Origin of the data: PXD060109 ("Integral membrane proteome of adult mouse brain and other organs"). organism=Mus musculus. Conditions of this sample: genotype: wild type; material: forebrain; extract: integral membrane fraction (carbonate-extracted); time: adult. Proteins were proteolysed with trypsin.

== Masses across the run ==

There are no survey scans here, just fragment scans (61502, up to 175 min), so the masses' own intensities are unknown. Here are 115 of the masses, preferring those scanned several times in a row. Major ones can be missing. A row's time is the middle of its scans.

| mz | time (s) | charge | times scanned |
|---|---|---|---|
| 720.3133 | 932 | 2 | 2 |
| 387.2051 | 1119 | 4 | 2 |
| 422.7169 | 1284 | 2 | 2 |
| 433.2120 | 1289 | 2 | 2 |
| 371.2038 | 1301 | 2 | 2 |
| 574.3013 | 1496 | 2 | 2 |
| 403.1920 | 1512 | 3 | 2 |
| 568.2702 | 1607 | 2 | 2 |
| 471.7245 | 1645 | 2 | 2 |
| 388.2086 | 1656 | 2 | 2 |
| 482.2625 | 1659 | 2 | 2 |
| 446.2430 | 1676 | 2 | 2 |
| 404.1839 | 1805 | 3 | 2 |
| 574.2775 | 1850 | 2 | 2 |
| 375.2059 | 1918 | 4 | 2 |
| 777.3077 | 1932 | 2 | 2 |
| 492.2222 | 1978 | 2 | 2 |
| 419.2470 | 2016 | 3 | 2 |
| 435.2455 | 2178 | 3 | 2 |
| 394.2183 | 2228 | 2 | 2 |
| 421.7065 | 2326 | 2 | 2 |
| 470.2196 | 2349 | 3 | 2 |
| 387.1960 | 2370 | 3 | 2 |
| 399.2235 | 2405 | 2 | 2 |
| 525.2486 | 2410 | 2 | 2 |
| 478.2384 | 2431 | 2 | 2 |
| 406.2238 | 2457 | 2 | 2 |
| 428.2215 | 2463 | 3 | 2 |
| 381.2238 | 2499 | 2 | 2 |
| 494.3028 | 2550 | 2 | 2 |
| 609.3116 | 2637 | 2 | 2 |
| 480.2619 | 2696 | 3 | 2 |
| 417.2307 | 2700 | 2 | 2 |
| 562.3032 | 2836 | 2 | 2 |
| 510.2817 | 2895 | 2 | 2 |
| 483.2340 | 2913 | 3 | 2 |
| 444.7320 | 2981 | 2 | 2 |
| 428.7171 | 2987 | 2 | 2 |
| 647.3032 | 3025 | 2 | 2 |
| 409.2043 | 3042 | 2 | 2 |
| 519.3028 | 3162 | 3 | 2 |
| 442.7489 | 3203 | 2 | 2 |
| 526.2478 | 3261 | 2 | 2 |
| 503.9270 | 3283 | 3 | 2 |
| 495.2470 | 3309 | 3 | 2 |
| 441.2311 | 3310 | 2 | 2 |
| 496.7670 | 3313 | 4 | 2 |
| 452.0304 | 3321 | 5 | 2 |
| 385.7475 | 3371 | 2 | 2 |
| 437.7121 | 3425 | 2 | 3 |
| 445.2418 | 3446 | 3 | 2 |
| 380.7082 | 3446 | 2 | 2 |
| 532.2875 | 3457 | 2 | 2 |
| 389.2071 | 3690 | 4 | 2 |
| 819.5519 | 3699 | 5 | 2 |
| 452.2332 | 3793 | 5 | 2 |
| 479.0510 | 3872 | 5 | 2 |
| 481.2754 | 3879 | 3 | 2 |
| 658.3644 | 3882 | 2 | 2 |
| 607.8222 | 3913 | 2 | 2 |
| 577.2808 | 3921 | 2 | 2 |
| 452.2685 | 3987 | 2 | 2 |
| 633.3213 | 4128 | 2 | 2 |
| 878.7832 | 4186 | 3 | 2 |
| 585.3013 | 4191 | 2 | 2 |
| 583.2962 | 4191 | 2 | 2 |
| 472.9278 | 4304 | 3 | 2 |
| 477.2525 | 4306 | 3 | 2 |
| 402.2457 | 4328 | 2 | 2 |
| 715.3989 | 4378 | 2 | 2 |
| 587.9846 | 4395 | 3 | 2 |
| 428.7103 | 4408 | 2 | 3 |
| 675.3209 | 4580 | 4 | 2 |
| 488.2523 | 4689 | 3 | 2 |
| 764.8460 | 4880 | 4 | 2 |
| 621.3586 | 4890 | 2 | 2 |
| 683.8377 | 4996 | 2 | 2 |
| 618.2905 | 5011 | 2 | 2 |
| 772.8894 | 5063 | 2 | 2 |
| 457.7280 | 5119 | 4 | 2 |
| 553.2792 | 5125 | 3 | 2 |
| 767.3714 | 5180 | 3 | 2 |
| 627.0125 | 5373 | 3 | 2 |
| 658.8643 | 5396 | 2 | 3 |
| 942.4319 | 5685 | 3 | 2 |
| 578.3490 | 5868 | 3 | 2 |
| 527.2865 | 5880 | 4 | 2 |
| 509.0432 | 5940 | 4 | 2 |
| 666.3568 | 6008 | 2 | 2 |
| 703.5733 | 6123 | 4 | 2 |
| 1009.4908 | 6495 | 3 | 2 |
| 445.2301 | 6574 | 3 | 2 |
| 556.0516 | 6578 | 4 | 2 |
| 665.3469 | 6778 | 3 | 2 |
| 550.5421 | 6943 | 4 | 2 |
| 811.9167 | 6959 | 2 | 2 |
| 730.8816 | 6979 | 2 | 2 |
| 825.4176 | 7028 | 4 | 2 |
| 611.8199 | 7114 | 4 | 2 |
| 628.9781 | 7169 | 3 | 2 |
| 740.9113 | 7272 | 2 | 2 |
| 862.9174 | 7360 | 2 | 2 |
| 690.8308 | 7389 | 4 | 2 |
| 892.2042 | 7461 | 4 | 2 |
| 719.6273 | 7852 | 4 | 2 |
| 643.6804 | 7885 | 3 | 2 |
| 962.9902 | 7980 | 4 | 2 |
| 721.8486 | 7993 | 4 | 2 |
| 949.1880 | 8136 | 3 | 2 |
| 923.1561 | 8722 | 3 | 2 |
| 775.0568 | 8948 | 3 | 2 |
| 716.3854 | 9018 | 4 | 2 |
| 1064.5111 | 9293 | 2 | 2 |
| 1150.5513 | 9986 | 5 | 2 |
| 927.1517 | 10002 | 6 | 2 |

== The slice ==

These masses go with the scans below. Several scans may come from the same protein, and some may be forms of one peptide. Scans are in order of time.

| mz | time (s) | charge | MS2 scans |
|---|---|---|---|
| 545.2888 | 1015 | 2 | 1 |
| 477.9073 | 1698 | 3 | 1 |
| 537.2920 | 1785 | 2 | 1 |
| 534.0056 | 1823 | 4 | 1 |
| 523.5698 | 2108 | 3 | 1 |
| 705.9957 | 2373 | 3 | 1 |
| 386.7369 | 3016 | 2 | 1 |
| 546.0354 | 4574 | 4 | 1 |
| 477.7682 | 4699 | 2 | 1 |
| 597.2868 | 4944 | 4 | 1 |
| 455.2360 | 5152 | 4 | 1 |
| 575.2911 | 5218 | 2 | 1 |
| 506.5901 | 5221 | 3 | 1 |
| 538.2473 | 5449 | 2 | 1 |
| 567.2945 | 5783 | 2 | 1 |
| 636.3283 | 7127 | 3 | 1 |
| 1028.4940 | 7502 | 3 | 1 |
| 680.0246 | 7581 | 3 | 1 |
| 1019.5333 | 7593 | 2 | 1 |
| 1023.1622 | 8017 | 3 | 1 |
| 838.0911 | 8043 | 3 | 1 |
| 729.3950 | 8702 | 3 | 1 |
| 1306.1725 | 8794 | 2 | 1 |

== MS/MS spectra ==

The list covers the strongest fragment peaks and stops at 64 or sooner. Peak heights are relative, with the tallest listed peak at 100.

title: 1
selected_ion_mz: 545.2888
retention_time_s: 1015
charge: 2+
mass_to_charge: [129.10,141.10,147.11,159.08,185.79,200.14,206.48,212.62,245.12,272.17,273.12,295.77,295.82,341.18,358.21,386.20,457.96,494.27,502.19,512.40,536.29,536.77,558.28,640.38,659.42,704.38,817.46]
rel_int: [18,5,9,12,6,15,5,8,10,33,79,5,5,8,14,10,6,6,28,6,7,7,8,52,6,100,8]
Peak labels: 147.11 is y1 | 536.29 is y4 | 704.38 is y6 | 817.46 is y7 | 159.08 is b2 | 273.12 is b3 | 386.20 is b4 | 129.10 is y1-H2O | 640.38 is y6-CH4SO | 245.12 is a3 | 358.21 is a4
Candidates:
1. TGNLPANM(ox)KK, near certain

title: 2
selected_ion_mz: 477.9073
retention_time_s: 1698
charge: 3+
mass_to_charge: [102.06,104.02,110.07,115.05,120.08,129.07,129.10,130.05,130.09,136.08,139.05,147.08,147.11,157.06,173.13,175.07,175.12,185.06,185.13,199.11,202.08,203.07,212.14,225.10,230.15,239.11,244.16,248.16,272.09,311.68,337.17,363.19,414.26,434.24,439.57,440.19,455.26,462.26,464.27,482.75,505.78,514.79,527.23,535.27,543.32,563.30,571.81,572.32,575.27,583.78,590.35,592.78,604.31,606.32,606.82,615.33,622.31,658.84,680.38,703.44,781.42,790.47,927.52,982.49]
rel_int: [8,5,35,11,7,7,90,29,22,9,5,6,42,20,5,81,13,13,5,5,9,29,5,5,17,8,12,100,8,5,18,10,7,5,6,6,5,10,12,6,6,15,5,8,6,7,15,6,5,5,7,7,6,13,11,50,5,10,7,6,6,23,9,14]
Peak labels: 147.11 is y1 | 248.16 is y2 | 363.19 is y3 | 462.26 is y4 | 590.35 is y5 | 703.44 is y6 | 790.47 is y7 | 927.52 is y8 | 464.27 is y8(2+) | 514.79 is y9(2+) | 571.81 is y10(2+) | 615.33 is y11(2+) | 658.84 is y12(2+) | 439.57 is y12(3+) | 203.07 is b2 | 535.27 is b10(2+) | 592.78 is b11(2+) | 129.10 is y1-H2O | 130.09 is y1-NH3 | 230.15 is y2-H2O | 455.26 is y8-H2O(2+) | 505.78 is y9-H2O(2+) | 563.30 is y10-NH3(2+) | 606.32 is y11-H2O(2+) | 606.82 is y11-NH3(2+) | 185.06 is b2-H2O | 272.09 is b3-H2O | 583.78 is b11-H2O(2+) | 175.07 is a2 | 202.08 is SN internal | 225.10 is HS internal | 239.11 is TH internal | 440.19 is SNTH internal | 110.07 is immonium H
Candidates:
1. DSSNTHSLKVDTK, near certain

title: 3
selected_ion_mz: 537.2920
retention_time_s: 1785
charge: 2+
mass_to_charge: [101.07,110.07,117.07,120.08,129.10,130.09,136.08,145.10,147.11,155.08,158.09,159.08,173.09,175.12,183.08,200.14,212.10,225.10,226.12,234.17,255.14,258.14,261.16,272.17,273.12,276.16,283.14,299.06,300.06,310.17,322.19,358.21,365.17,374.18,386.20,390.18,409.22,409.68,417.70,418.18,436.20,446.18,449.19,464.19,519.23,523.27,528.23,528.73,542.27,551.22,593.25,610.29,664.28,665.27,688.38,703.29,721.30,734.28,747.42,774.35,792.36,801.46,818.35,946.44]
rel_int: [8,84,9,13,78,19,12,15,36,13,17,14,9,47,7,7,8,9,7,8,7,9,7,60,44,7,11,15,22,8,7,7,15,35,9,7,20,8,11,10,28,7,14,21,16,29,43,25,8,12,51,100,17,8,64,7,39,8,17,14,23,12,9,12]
Compared with scan 1, this peptide measures about 15.99 Da lighter. Shared peaks include that scan's b2, b3, b4 and y1. Moved by the same mass: scan 1's y6 to 688.38, y7 to 801.46.
Peak labels: 147.11 is y1 | 688.38 is y6 | 801.46 is y7 | 159.08 is b2 | 273.12 is b3 | 386.20 is b4 | 129.10 is y1-H2O | 130.09 is y1-NH3
Candidates:
1. TGNLPANMKK, very likely

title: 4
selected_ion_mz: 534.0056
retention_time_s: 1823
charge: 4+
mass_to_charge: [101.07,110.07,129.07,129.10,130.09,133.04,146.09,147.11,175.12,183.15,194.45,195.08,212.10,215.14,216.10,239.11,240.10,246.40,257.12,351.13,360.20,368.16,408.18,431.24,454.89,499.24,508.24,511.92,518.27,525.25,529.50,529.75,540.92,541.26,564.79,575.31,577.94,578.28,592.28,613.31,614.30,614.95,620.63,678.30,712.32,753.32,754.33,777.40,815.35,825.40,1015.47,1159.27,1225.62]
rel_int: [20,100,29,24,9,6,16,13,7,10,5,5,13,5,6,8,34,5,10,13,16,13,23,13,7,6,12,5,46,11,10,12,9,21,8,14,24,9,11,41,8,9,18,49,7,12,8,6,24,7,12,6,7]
Peak labels: 175.12 is y1 | 360.20 is y4 | 431.24 is y5 | 518.27 is y6 | 678.30 is y7 | 815.35 is y8 | 408.18 is y8(2+) | 1015.47 is y10 | 508.24 is y10(2+) | 564.79 is y11(2+) | 1225.62 is y12 | 613.31 is y12(2+) | 454.89 is y13(3+) | 511.92 is y15(3+) | 540.92 is y16(3+) | 257.12 is b2 | 499.24 is y10-H2O(2+) | 239.11 is b2-H2O | 240.10 is b2-NH3 | 368.16 is b3-NH3 | 753.32 is b7-H2O | 101.07 is a1 | 529.50 is p-H2O(4+) | 529.75 is p-NH3(4+) | 129.07 is AG internal | 215.14 is IT internal | 216.10 is QS internal | 110.07 is immonium H | 133.04 is immonium C(cam)
Candidates:
1. QQQQSGNHPITVHC(cam)SAGAGR, near certain

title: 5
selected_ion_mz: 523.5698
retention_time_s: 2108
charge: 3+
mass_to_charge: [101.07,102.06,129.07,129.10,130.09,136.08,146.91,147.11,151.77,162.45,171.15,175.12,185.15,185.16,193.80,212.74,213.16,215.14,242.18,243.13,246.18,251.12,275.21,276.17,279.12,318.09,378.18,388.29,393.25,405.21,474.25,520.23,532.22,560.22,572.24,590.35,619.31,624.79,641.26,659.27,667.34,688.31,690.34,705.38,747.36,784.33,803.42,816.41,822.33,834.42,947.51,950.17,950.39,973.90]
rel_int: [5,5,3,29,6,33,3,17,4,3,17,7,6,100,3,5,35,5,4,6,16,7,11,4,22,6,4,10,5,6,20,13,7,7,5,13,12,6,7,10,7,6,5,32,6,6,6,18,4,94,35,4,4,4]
Peak labels: 175.12 is y1 | 276.17 is y2 | 405.21 is y3 | 520.23 is y4 | 619.31 is y5 | 747.36 is y6 | 572.24 is b5 | 659.27 is b6 | 822.33 is b7 | 950.39 is b8 | 641.26 is b6-H2O | 101.07 is immonium Q | 102.06 is immonium E | 136.08 is immonium Y
Candidates:
1. NRDEGSYQVDETR, near certain
Further peaks fit a co-eluting peptide: VLEDSDLKK, 2+, precursor 523.79. Ions: 147.11 is y1 | 213.16 is b2 | 275.21 is y2 | 388.29 is y3 | 590.35 is y5 | 705.38 is y6 | 834.42 is y7 | 947.51 is y8

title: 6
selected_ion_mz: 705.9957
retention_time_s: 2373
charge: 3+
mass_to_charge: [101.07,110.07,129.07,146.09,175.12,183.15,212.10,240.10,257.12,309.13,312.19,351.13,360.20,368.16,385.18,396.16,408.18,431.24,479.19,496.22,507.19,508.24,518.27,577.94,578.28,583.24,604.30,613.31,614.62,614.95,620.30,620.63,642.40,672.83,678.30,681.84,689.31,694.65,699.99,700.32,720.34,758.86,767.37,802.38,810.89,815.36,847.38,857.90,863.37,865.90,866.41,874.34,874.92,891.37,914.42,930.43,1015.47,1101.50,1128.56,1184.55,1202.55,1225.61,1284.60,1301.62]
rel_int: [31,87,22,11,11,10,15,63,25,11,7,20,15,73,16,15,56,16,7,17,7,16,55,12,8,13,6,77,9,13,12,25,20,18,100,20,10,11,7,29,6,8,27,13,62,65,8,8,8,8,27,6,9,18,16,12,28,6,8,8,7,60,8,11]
Relative to scan 4, the neutral mass is about 17.03 Da lighter. The peaks in common include scan 4's y6, y7, y8, y8(2+), y10, y10(2+), y12 and y12(2+). Moved by the same mass: that scan's b2 to 240.10.
Peak labels: 175.12 is y1 | 360.20 is y4 | 431.24 is y5 | 518.27 is y6 | 678.30 is y7 | 815.36 is y8 | 408.18 is y8(2+) | 914.42 is y9 | 1015.47 is y10 | 508.24 is y10(2+) | 1128.56 is y11 | 1225.61 is y12 | 613.31 is y12(2+) | 681.84 is y13(2+) | 767.37 is y15(2+) | 810.89 is y16(2+) | 874.92 is y17(2+) | 240.10 is b2 | 368.16 is b3 | 496.22 is b4 | 583.24 is b5 | 891.37 is b8 | 1101.50 is b10 | 1202.55 is b11 | 1301.62 is b12 | 604.30 is y12-H2O(2+) | 672.83 is y13-H2O(2+) | 758.86 is y15-NH3(2+) | 802.38 is y16-NH3(2+) | 865.90 is y17-H2O(2+) | 866.41 is y17-NH3(2+) | 930.43 is y18-NH3(2+) | 351.13 is b3-NH3 | 479.19 is b4-NH3 | 874.34 is b8-NH3 | 1184.55 is b11-H2O | 1284.60 is b12-NH3 | 212.10 is a2 | 863.37 is a8 | 699.99 is p-H2O(3+) | 700.32 is p-NH3(3+) | 129.07 is AG internal | 257.12 is QQ internal | 309.13 is GNH internal | 312.19 is PIT internal | 385.18 is QQQ internal | 396.16 is SGNH internal | 101.07 is immonium Q | 110.07 is immonium H
Candidates:
1. (pyro)-QQQQSGNHPITVHC(cam)SAGAGR, near certain

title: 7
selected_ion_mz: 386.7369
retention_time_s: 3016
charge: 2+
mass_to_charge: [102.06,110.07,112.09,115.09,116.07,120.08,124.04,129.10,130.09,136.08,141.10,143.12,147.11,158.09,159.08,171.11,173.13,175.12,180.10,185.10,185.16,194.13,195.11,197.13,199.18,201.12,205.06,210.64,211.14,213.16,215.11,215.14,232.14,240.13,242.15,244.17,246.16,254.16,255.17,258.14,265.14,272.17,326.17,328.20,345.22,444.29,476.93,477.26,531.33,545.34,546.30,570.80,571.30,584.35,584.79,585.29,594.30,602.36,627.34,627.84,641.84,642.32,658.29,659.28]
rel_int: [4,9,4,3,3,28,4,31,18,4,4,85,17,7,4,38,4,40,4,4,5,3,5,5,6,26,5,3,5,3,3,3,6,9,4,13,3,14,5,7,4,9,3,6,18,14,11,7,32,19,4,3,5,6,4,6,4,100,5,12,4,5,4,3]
Peak labels: 175.12 is y1 | 232.14 is y2 | 345.22 is y3 | 444.29 is y4 | 531.33 is y5 | 602.36 is y6 | 171.11 is b2 | 242.15 is b3 | 158.09 is y1-NH3 | 215.11 is y2-NH3 | 328.20 is y3-NH3 | 584.35 is y6-H2O | 143.12 is a2 | 159.08 is AS internal | 185.16 is VL-CO internal | 213.16 is VL internal | 240.13 is VAS-H2O internal | 258.14 is VAS internal | 112.09 is immonium R-NH3
Candidates:
1. AVASVLGR, near certain

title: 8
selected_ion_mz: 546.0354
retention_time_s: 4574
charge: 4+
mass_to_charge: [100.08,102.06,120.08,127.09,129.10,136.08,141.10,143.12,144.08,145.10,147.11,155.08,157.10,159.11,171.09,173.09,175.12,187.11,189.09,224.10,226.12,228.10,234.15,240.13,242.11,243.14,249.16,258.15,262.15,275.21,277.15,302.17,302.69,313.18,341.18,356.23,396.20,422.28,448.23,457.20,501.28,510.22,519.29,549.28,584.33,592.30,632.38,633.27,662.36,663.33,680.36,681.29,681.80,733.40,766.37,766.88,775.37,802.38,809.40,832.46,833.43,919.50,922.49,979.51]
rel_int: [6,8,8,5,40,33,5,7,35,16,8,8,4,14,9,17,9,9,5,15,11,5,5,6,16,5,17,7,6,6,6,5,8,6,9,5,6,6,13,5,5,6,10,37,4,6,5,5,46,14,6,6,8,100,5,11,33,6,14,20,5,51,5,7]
Peak labels: 147.11 is y1 | 275.21 is y2 | 422.28 is y3 | 680.36 is y5 | 809.40 is y6 | 922.49 is y7 | 979.51 is y8 | 775.37 is y14(2+) | 277.15 is b2 | 519.29 is b4 | 632.38 is b5 | 129.10 is y1-H2O | 662.36 is y5-H2O | 663.33 is y5-NH3 | 396.20 is y6-H2O(2+) | 766.37 is y14-H2O(2+) | 766.88 is y14-NH3(2+) | 501.28 is b4-H2O | 249.16 is a2 | 356.23 is NKI internal | 457.20 is PGTSN internal | 102.06 is immonium E | 120.08 is immonium F | 136.08 is immonium Y
Candidates:
1. IYNKIPGTSNNGLEEEFKK, near certain

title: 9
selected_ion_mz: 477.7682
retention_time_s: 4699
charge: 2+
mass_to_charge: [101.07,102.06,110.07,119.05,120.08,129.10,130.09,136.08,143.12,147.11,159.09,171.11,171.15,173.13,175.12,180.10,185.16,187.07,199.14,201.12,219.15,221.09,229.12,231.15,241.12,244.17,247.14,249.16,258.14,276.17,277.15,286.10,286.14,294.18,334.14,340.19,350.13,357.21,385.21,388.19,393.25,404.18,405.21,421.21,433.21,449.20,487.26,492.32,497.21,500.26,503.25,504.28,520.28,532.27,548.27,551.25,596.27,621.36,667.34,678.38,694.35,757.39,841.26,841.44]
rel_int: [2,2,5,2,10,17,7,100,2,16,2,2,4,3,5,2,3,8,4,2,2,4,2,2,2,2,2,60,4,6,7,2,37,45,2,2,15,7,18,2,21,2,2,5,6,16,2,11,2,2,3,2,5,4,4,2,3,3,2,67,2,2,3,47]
Peak labels: 147.11 is y1 | 294.18 is y2 | 393.25 is y3 | 492.32 is y4 | 621.36 is y5 | 678.38 is y6 | 841.44 is y7 | 277.15 is b2 | 129.10 is y1-H2O | 130.09 is y1-NH3 | 276.17 is y2-H2O | 249.16 is a2 | 171.15 is VV-CO internal | 187.07 is GE internal | 199.14 is VV internal | 201.12 is EV-CO internal | 219.15 is VF-CO internal | 221.09 is YG internal | 229.12 is EV internal | 247.14 is VF internal | 286.14 is GEV internal | 350.13 is YGE internal | 385.21 is GEVV internal | 449.20 is YGEV internal | 102.06 is immonium E | 120.08 is immonium F | 136.08 is immonium Y
Candidates:
1. IYGEVVFK, near certain

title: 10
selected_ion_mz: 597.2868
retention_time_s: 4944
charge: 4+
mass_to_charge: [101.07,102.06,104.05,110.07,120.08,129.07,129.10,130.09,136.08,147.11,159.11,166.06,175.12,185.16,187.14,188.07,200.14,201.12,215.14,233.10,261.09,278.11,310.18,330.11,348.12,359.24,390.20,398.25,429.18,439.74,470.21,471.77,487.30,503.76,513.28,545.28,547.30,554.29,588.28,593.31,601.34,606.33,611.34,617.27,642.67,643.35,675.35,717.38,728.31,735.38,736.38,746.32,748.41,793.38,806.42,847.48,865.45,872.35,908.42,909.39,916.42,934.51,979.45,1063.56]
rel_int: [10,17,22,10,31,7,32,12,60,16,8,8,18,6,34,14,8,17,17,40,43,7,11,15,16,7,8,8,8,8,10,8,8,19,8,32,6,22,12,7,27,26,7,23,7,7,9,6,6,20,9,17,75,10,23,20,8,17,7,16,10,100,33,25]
Peak labels: 147.11 is y1 | 310.18 is y2 | 470.21 is y3 | 617.27 is y4 | 746.32 is y5 | 909.39 is y6 | 398.25 is b3 | 390.20 is b6(2+) | 439.74 is b7(2+) | 503.76 is b8(2+) | 554.29 is b9(2+) | 675.35 is b11(2+) | 129.10 is y1-H2O | 130.09 is y1-NH3 | 728.31 is y5-H2O | 545.28 is b9-H2O(2+) | 101.07 is immonium Q | 102.06 is immonium E | 104.05 is immonium M | 110.07 is immonium H | 120.08 is immonium F | 136.08 is immonium Y
Candidates:
1. LQRPHM(ox)VQTLEQYEFC(cam)YK, near certain
Further peaks fit a co-eluting peptide: MESVFNQAIR, 2+, precursor 597.80. Ions: 175.12 is y1 | 261.09 is b2 | 348.12 is b3 | 359.24 is y3 | 487.30 is y4 | 601.34 is y5 | 748.41 is y6 | 847.48 is y7 | 934.51 is y8 | 1063.56 is y9

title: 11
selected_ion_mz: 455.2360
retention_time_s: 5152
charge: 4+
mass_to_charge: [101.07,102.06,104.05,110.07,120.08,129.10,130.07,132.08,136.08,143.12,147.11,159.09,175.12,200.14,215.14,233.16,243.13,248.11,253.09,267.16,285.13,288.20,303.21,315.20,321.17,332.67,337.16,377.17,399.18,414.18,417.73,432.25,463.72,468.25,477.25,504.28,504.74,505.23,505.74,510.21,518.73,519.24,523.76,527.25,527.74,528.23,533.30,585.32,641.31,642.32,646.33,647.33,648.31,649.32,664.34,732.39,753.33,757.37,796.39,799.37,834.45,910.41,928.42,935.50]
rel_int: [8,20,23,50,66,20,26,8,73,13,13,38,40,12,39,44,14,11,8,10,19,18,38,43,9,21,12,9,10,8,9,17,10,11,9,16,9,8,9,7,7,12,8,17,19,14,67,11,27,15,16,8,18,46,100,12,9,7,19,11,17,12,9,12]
Peak labels: 175.12 is y1 | 303.21 is y2 | 432.25 is y3 | 533.30 is y4 | 267.16 is y4(2+) | 664.34 is y5 | 332.67 is y5(2+) | 834.45 is y7 | 417.73 is y7(2+) | 935.50 is y8 | 468.25 is y8(2+) | 646.33 is y11(2+) | 243.13 is b2 | 641.31 is b5 | 523.76 is y9-H2O(2+) | 215.14 is a2 | 285.13 is FH internal | 399.18 is FHN internal | 414.18 is EFH internal | 102.06 is immonium E | 104.05 is immonium M | 110.07 is immonium H | 120.08 is immonium F
Candidates:
1. LEFHNIETGIMTEKR, near certain

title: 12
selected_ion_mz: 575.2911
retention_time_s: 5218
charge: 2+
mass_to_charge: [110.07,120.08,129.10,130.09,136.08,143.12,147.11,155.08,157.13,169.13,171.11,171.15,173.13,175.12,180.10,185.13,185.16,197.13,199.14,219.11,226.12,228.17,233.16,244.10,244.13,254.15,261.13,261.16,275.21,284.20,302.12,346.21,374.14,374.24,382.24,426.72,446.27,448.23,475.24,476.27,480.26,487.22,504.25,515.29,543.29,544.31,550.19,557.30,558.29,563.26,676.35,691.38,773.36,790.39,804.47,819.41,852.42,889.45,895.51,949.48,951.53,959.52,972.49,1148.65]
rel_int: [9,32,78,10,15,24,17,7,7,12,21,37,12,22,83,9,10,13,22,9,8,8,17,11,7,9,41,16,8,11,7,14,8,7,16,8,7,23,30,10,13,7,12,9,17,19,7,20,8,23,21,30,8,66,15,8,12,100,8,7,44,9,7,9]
Peak labels: 175.12 is y1 | 448.23 is y3 | 563.26 is y4 | 676.35 is y5 | 790.39 is y6 | 889.45 is y7 | 261.13 is b2 | 773.36 is y6-NH3 | 972.49 is y8-CH4SO | 197.13 is b2-CH4SO | 543.29 is p-CH4SO(2+)
Candidates:
1. LM(ox)VNLDC(cam)IR, near certain

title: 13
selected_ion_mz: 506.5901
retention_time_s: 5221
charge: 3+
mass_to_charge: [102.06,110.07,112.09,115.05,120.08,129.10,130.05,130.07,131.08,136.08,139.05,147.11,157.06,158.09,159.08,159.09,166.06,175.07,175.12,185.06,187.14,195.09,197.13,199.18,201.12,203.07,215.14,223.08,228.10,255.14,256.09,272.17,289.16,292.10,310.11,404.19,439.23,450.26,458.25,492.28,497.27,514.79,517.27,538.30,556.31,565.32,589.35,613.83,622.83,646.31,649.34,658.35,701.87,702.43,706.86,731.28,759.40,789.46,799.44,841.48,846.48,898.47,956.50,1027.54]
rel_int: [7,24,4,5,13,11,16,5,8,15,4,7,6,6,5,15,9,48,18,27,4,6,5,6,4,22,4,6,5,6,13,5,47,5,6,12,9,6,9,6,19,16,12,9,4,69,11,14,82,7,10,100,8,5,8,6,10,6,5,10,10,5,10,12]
Peak labels: 175.12 is y1 | 289.16 is y3 | 404.19 is y4 | 517.27 is y5 | 646.31 is y6 | 759.40 is y7 | 458.25 is y8(2+) | 514.79 is y9(2+) | 565.32 is y10(2+) | 622.83 is y11(2+) | 658.35 is y12(2+) | 701.87 is y13(2+) | 203.07 is b2 | 158.09 is y1-NH3 | 898.47 is y8-NH3 | 556.31 is y10-H2O(2+) | 613.83 is y11-H2O(2+) | 649.34 is y12-H2O(2+) | 185.06 is b2-H2O | 256.09 is b3-H2O | 175.07 is a2 | 115.05 is GG internal | 131.08 is SA-CO internal | 159.08 is SA internal | 187.14 is TL-CO internal | 197.13 is TL-H2O internal | 215.14 is TL internal | 102.06 is immonium E | 112.09 is immonium R-NH3
Candidates:
1. DSADTLRLELDGGR, near certain

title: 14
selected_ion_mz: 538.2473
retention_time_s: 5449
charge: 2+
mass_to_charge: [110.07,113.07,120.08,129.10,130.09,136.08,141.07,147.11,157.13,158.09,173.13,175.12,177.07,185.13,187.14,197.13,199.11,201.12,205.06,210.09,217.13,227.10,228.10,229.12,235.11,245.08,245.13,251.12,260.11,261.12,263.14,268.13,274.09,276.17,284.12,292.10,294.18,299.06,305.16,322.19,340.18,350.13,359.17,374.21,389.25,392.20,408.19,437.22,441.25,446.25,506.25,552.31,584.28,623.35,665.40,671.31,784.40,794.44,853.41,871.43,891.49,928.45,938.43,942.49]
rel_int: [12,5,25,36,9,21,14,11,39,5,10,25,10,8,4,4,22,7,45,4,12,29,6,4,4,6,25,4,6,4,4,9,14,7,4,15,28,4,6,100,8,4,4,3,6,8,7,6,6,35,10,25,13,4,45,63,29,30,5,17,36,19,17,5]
Peak labels: 175.12 is y1 | 322.19 is y2 | 437.22 is y3 | 584.28 is y4 | 671.31 is y5 | 784.40 is y6 | 871.43 is y7 | 928.45 is y8 | 205.06 is b2 | 292.10 is b3 | 158.09 is y1-NH3 | 305.16 is y2-NH3 | 141.07 is b2-CH4SO | 228.10 is b3-CH4SO | 274.09 is b3-H2O | 177.07 is a2 | 506.25 is p-CH4SO(2+) | 350.13 is SFD internal | 120.08 is immonium F
Candidates:
1. M(ox)GSISFDFR, near certain
Further peaks fit a co-eluting peptide: AIPEIYLTR, 2+, precursor 538.31. Ions: 185.13 is b2 | 276.17 is y2 | 389.25 is y3 | 552.31 is y4 | 665.40 is y5 | 794.44 is y6 | 891.49 is y7

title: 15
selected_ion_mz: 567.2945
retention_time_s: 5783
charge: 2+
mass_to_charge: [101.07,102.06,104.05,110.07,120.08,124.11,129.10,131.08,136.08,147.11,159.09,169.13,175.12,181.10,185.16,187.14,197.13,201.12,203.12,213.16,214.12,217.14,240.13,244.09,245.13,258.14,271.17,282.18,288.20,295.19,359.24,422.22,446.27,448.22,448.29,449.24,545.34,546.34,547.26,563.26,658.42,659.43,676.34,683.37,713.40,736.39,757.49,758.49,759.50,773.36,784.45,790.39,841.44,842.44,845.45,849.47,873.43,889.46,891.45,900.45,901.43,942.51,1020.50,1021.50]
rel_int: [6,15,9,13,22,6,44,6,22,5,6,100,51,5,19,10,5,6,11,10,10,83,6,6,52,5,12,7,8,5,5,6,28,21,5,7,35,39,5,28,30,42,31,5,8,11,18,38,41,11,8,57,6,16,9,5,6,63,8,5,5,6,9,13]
Against scan 12, the neutral mass is about 15.99 Da lighter. Shared peaks include scan 12's y1, y4, y5, y6 and y7. Moved by the same mass: scan 12's b2 to 245.13.
Peak labels: 175.12 is y1 | 288.20 is y2 | 563.26 is y4 | 676.34 is y5 | 790.39 is y6 | 889.46 is y7 | 1020.50 is y8 | 245.13 is b2 | 271.17 is y2-NH3 | 773.36 is y6-NH3 | 217.14 is a2 | 104.05 is immonium M
Candidates:
1. LMVNLDC(cam)IR, near certain

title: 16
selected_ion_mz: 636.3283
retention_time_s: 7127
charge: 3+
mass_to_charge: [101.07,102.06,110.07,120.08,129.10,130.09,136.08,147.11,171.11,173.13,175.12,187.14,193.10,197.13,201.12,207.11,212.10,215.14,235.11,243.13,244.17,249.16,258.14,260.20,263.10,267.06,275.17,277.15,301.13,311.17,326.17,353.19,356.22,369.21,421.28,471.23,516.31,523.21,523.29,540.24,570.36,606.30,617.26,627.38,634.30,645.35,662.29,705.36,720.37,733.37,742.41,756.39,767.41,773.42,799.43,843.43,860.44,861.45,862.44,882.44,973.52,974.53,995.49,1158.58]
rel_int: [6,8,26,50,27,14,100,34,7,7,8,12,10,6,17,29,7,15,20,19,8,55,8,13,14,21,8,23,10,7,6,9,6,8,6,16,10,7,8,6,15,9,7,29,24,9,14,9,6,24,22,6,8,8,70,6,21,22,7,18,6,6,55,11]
Peak labels: 147.11 is y1 | 260.20 is y2 | 570.36 is y5 | 627.38 is y6 | 742.41 is y7 | 799.43 is y8 | 471.23 is b4 | 634.30 is b5 | 733.37 is b6 | 129.10 is y1-H2O | 130.09 is y1-NH3 | 193.10 is a2 | 606.30 is a5 | 171.11 is LG internal | 212.10 is PN internal | 235.11 is FD-CO internal | 249.16 is YI-CO internal | 263.10 is FD internal | 277.15 is YI internal | 301.13 is HY internal | 311.17 is PNV internal | 110.07 is immonium H | 120.08 is immonium F | 136.08 is immonium Y
Candidates:
1. GYIHYVFDLGN(deam)GPNVIK, near certain

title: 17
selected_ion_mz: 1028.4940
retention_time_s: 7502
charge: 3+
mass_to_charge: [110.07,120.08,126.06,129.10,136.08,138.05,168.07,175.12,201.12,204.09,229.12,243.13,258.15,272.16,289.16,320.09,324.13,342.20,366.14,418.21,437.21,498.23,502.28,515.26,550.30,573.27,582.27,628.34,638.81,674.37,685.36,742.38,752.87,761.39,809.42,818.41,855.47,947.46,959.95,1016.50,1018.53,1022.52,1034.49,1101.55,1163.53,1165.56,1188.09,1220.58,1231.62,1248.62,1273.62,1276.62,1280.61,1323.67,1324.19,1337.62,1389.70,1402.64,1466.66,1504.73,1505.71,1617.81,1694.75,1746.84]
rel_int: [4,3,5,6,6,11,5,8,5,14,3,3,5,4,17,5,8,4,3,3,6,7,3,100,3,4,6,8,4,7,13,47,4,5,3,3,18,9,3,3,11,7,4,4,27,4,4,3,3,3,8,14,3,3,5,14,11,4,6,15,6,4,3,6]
Peak labels: 175.12 is y1 | 289.16 is y2 | 418.21 is y3 | 515.26 is y4 | 628.34 is y5 | 685.36 is y6 | 742.38 is y7 | 855.47 is y8 | 1018.53 is y9 | 1165.56 is y10 | 1280.61 is y11 | 1337.62 is y12 | 1466.66 is y13 | 1694.75 is y15 | 258.15 is b2 | 502.28 is b4 | 674.37 is b6 | 761.39 is b7 | 818.41 is b8 | 947.46 is b9 | 1034.49 is b10 | 1163.53 is b11 | 582.27 is b11(2+) | 1276.62 is b12 | 638.81 is b12(2+) | 1389.70 is b13 | 1504.73 is b14 | 752.87 is b14(2+) | 1617.81 is b15 | 809.42 is b15(2+) | 1746.84 is b16 | 959.95 is b18(2+) | 498.23 is y4-NH3 | 1273.62 is y12-CH4SO | 573.27 is b11-H2O(2+) | 1248.62 is a12 | 201.12 is LD-CO internal | 229.12 is LD internal | 243.13 is EI internal | 320.09 is GDM(ox) internal | 342.20 is ILD internal | 120.08 is immonium F | 136.08 is immonium Y
Candidates:
1. RTPFTASGESEILDLEGDM(ox)YLGGLPENR, near certain

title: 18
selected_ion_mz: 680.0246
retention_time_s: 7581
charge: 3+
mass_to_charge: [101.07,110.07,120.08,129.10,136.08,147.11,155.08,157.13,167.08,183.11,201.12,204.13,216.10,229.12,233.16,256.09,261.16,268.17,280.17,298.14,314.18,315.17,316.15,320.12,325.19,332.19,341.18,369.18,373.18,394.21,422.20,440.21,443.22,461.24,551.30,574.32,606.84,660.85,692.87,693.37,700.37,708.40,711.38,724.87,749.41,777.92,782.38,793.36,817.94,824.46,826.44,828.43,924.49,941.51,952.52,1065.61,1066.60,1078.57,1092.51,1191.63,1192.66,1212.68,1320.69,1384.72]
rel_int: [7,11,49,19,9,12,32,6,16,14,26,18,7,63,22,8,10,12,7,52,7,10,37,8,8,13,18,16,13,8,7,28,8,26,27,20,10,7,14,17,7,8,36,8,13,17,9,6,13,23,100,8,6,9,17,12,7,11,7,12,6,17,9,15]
Peak labels: 147.11 is y1 | 204.13 is y2 | 332.19 is y3 | 461.24 is y4 | 574.32 is y5 | 824.46 is y7 | 952.52 is y8 | 1065.61 is y9 | 1212.68 is y10 | 606.84 is y10(2+) | 1384.72 is y12 | 692.87 is y12(2+) | 749.41 is y13(2+) | 777.92 is y14(2+) | 826.44 is y15(2+) | 229.12 is b2 | 316.15 is b3 | 129.10 is y1-H2O | 314.18 is y3-H2O | 315.17 is y3-NH3 | 443.22 is y4-H2O | 817.94 is y15-NH3(2+) | 298.14 is b3-H2O | 369.18 is b4-H2O | 201.12 is a2 | 155.08 is PG internal | 233.16 is FL-CO internal | 261.16 is FL internal | 268.17 is PGL internal | 320.12 is GDF internal | 325.19 is PGLG internal | 440.21 is PGLGD internal | 101.07 is immonium Q | 110.07 is immonium H | 120.08 is immonium F | 693.37 is y12(2+) M+1
Candidates:
1. IDSAPGLGDFLQLHIEQGK, near certain

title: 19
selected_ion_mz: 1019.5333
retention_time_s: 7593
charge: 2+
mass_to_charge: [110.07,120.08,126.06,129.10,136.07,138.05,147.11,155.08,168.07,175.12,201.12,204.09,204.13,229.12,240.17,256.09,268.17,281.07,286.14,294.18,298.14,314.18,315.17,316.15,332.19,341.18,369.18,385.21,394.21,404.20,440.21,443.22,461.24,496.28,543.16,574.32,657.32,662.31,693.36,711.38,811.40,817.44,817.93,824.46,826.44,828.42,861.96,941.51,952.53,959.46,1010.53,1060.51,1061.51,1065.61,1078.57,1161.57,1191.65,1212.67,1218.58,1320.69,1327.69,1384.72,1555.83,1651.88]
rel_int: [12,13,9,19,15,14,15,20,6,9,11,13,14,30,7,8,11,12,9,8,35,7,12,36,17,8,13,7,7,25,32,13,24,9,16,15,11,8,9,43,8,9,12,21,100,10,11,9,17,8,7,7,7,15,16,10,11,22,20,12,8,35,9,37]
The same neutral mass as scan 18, in a different charge state and at about the same time. Shared peaks include scan 18's y4, y5, y7, y8, y9, y10, y12 and y15(2+).
Peak labels: 147.11 is y1 | 204.13 is y2 | 332.19 is y3 | 461.24 is y4 | 574.32 is y5 | 824.46 is y7 | 952.53 is y8 | 1065.61 is y9 | 1212.67 is y10 | 1384.72 is y12 | 1651.88 is y15 | 826.44 is y15(2+) | 861.96 is y16(2+) | 229.12 is b2 | 316.15 is b3 | 1327.69 is b13 | 129.10 is y1-H2O | 314.18 is y3-H2O | 315.17 is y3-NH3 | 443.22 is y4-H2O | 817.44 is y15-H2O(2+) | 817.93 is y15-NH3(2+) | 298.14 is b3-H2O | 369.18 is b4-H2O | 693.36 is b8-H2O | 201.12 is a2 | 1010.53 is p-H2O(2+) | 155.08 is PG internal | 268.17 is PGL internal | 286.14 is LGD internal | 440.21 is PGLGD internal | 110.07 is immonium H | 120.08 is immonium F
Candidates:
1. IDSAPGLGDFLQLHIEQGK, near certain

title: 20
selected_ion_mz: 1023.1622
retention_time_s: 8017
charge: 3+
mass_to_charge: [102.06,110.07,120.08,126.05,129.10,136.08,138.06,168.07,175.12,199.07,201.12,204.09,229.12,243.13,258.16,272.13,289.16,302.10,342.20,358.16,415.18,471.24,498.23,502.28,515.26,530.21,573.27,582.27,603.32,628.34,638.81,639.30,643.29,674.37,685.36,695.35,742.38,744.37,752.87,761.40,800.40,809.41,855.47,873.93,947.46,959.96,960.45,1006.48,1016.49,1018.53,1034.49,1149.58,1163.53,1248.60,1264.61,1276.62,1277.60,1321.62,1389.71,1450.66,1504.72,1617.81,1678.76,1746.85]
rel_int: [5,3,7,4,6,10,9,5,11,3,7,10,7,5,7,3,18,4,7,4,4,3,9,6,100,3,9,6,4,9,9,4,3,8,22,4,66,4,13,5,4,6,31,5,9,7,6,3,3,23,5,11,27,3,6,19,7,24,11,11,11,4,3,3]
Compared with scan 17, the neutral mass is about 16.00 Da lighter. The peaks in common include that scan's y1, y2, y4, y5, y6, y7, y8 and y9. Moved by the same mass: scan 17's y10 to 1149.58, y11 to 1264.61, y12 to 1321.62, y13 to 1450.66, y15 to 1678.76.
Peak labels: 175.12 is y1 | 289.16 is y2 | 515.26 is y4 | 628.34 is y5 | 685.36 is y6 | 742.38 is y7 | 855.47 is y8 | 1018.53 is y9 | 1149.58 is y10 | 1264.61 is y11 | 1321.62 is y12 | 1450.66 is y13 | 1678.76 is y15 | 258.16 is b2 | 502.28 is b4 | 603.32 is b5 | 674.37 is b6 | 761.40 is b7 | 947.46 is b9 | 1034.49 is b10 | 1163.53 is b11 | 582.27 is b11(2+) | 1276.62 is b12 | 638.81 is b12(2+) | 1389.71 is b13 | 695.35 is b13(2+) | 1504.72 is b14 | 752.87 is b14(2+) | 1617.81 is b15 | 809.41 is b15(2+) | 1746.85 is b16 | 873.93 is b16(2+) | 959.96 is b18(2+) | 272.13 is y2-NH3 | 498.23 is y4-NH3 | 744.37 is b7-NH3 | 800.40 is b8-H2O | 1016.49 is b10-H2O | 573.27 is b11-H2O(2+) | 201.12 is LD-CO internal | 229.12 is LD internal | 243.13 is EI internal | 302.10 is EGD internal | 342.20 is ILD internal | 358.16 is DLE internal | 415.18 is DLEG internal | 471.24 is EILD internal | 102.06 is immonium E | 120.08 is immonium F | 136.08 is immonium Y
Candidates:
1. RTPFTASGESEILDLEGDMYLGGLPENR, near certain

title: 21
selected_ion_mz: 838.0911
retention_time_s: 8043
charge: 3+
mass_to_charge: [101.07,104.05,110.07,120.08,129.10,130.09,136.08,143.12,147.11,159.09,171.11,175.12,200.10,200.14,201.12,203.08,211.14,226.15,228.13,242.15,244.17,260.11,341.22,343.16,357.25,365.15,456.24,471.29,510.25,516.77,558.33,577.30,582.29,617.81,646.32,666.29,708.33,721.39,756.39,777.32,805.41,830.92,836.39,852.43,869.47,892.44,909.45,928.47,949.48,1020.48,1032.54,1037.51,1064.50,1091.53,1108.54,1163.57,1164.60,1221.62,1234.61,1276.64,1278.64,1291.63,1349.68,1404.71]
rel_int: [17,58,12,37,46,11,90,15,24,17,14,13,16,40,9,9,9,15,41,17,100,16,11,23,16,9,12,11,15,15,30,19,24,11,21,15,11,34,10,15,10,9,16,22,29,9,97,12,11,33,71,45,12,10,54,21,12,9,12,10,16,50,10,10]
Peak labels: 147.11 is y1 | 244.17 is y2 | 357.25 is y3 | 471.29 is y4 | 558.33 is y5 | 721.39 is y6 | 852.43 is y7 | 909.45 is y8 | 1037.51 is y9 | 1108.54 is y10 | 1221.62 is y11 | 1278.64 is y12 | 1349.68 is y13 | 228.13 is b2 | 343.16 is b3 | 456.24 is b4 | 756.39 is b7 | 869.47 is b8 | 1032.54 is b9 | 516.77 is b9(2+) | 1163.57 is b10 | 582.29 is b10(2+) | 1234.61 is b11 | 617.81 is b11(2+) | 1291.63 is b12 | 646.32 is b12(2+) | 1404.71 is b13 | 830.92 is b16(2+) | 129.10 is y1-H2O | 130.09 is y1-NH3 | 226.15 is y2-H2O | 1020.48 is y9-NH3 | 510.25 is y9-H2O(2+) | 1091.53 is y10-NH3 | 200.14 is a2 | 143.12 is GL-CO internal | 171.11 is GL internal | 200.10 is AQ internal | 203.08 is MA internal | 211.14 is LP internal | 242.15 is AGL internal | 260.11 is MAG internal | 365.15 is YSN internal | 101.07 is immonium Q | 104.05 is immonium M | 136.08 is immonium Y
Candidates:
1. NLDLKGDLYMAGLAQGMYSNLPK, near certain

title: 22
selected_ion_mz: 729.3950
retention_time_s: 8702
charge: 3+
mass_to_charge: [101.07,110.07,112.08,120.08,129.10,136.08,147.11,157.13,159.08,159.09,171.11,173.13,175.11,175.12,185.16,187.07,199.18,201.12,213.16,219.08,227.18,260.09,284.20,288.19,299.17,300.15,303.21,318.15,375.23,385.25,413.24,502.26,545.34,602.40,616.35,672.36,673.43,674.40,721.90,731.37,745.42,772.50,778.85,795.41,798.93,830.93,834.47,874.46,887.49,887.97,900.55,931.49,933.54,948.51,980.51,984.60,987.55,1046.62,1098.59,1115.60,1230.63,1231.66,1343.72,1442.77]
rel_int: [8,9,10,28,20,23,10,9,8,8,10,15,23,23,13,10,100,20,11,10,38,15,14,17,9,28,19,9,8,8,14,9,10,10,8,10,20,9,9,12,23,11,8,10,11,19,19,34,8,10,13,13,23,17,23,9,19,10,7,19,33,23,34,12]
Peak labels: 303.21 is y2 | 545.34 is y4 | 745.42 is y6 | 874.46 is y7 | 987.55 is y8 | 1115.60 is y9 | 1230.63 is y10 | 1343.72 is y11 | 672.36 is y11(2+) | 1442.77 is y12 | 721.90 is y12(2+) | 795.41 is y13(2+) | 830.93 is y14(2+) | 980.51 is y17(2+) | 227.18 is b2 | 284.20 is b3 | 413.24 is b4 | 1098.59 is y9-NH3 | 798.93 is y14-CH4SO(2+) | 948.51 is y17-CH4SO(2+) | 199.18 is a2 | 385.25 is a4 | 159.08 is GE-CO internal | 171.11 is LG internal | 185.16 is VL-CO internal | 187.07 is GE internal | 213.16 is VL internal | 219.08 is AM(ox) internal | 300.15 is LGE internal | 318.15 is AM(ox)V internal | 101.07 is immonium Q
Candidates:
1. ILGELAM(ox)VLDQIEAELEKR, near certain

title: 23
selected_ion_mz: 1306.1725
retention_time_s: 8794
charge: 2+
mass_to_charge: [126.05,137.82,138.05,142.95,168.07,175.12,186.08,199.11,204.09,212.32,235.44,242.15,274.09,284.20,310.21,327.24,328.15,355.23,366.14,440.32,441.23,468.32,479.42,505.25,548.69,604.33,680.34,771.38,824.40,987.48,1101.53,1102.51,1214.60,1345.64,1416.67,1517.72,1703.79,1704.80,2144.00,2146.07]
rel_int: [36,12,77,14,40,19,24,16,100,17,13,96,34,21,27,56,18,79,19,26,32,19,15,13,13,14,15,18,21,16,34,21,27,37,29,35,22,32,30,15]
Peak labels: 175.12 is y1 | 505.25 is y4 | 604.33 is y5 | 824.40 is y7 | 987.48 is y8 | 1101.53 is y9 | 1214.60 is y10 | 1345.64 is y11 | 1416.67 is y12 | 1517.72 is y13 | 1703.79 is y14 | 2144.00 is y18 | 242.15 is b3 | 355.23 is b4 | 468.32 is b5 | 2146.07 is b20-H2O | 327.24 is a4 | 440.32 is a5 | 199.11 is PT internal | 284.20 is GLI internal | 328.15 is PTE internal | 441.23 is LPTE internal | 1704.80 is y14 M+1
Candidates:
1. AGLILPTELWTAMLNYGYVGC(cam)IR, near certain

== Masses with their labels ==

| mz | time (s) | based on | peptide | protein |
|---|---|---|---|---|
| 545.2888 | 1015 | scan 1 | TGNLPANM(ox)KK | Ptpra (or a close relative) |
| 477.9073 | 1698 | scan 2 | DSSNTHSLKVDTK | Nrxn3 |
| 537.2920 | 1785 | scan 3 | TGNLPANMKK | Ptpra (or a close relative) |
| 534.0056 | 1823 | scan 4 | QQQQSGNHPITVHC(cam)SAGAGR | Ptpra |
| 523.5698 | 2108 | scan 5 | NRDEGSYQVDETR | Nrxn3 |
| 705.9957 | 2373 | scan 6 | (pyro)-QQQQSGNHPITVHC(cam)SAGAGR | Ptpra |
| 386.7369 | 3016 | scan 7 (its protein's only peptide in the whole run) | AVASVLGR | Abhd4 (rests on one peptide) |
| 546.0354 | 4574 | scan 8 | IYNKIPGTSNNGLEEEFKK | Ptpra |
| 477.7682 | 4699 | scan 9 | IYGEVVFK | Nrxn3 |
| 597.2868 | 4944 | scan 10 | LQRPHM(ox)VQTLEQYEFC(cam)YK | Ptpra (or a close relative) |
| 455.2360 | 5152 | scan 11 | LEFHNIETGIMTEKR | Nrxn3 |
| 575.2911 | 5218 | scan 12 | LM(ox)VNLDC(cam)IR | Nrxn3 |
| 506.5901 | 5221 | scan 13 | DSADTLRLELDGGR | Nrxn3 |
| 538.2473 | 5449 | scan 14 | M(ox)GSISFDFR | Nrxn3 |
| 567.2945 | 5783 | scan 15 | LMVNLDC(cam)IR | Nrxn3 |
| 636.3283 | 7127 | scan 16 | GYIHYVFDLGN(deam)GPNVIK | Nrxn3 |
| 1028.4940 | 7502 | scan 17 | RTPFTASGESEILDLEGDM(ox)YLGGLPENR | Nrxn3 |
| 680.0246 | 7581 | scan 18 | IDSAPGLGDFLQLHIEQGK | Nrxn3 |
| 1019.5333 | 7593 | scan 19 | IDSAPGLGDFLQLHIEQGK | Nrxn3 |
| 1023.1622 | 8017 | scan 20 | RTPFTASGESEILDLEGDMYLGGLPENR | Nrxn3 |
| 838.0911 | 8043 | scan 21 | NLDLKGDLYMAGLAQGMYSNLPK | Nrxn3 |
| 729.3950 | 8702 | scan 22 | ILGELAM(ox)VLDQIEAELEKR | Gdap1l1 |
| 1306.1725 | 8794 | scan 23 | AGLILPTELWTAMLNYGYVGC(cam)IR | Nrxn3 |

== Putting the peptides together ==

- Scans 1, 3, 4, 6, 8 and 10: 4 peptides of Receptor-type tyrosine-protein phosphatase alpha (Ptpra, P18052). These scans cover residues 548-566, 579-588, 746-765 and 796-813 of its 829 residues. 2 of the peptides could also come from a close relative.
- Scans 2, 5, 9, 11, 12, 13, 14, 15, 16, 17, 18, 19, 20, 21 and 23: 12 peptides of Neurexin-3 (Nrxn3, Q6P9K9). These scans cover residues 432-439, 468-476, 562-612, 729-742, 745-753, 808-822, 926-942, 962-974, 985-1007, 1134-1152 and 1522-1534 of its 1571 residues.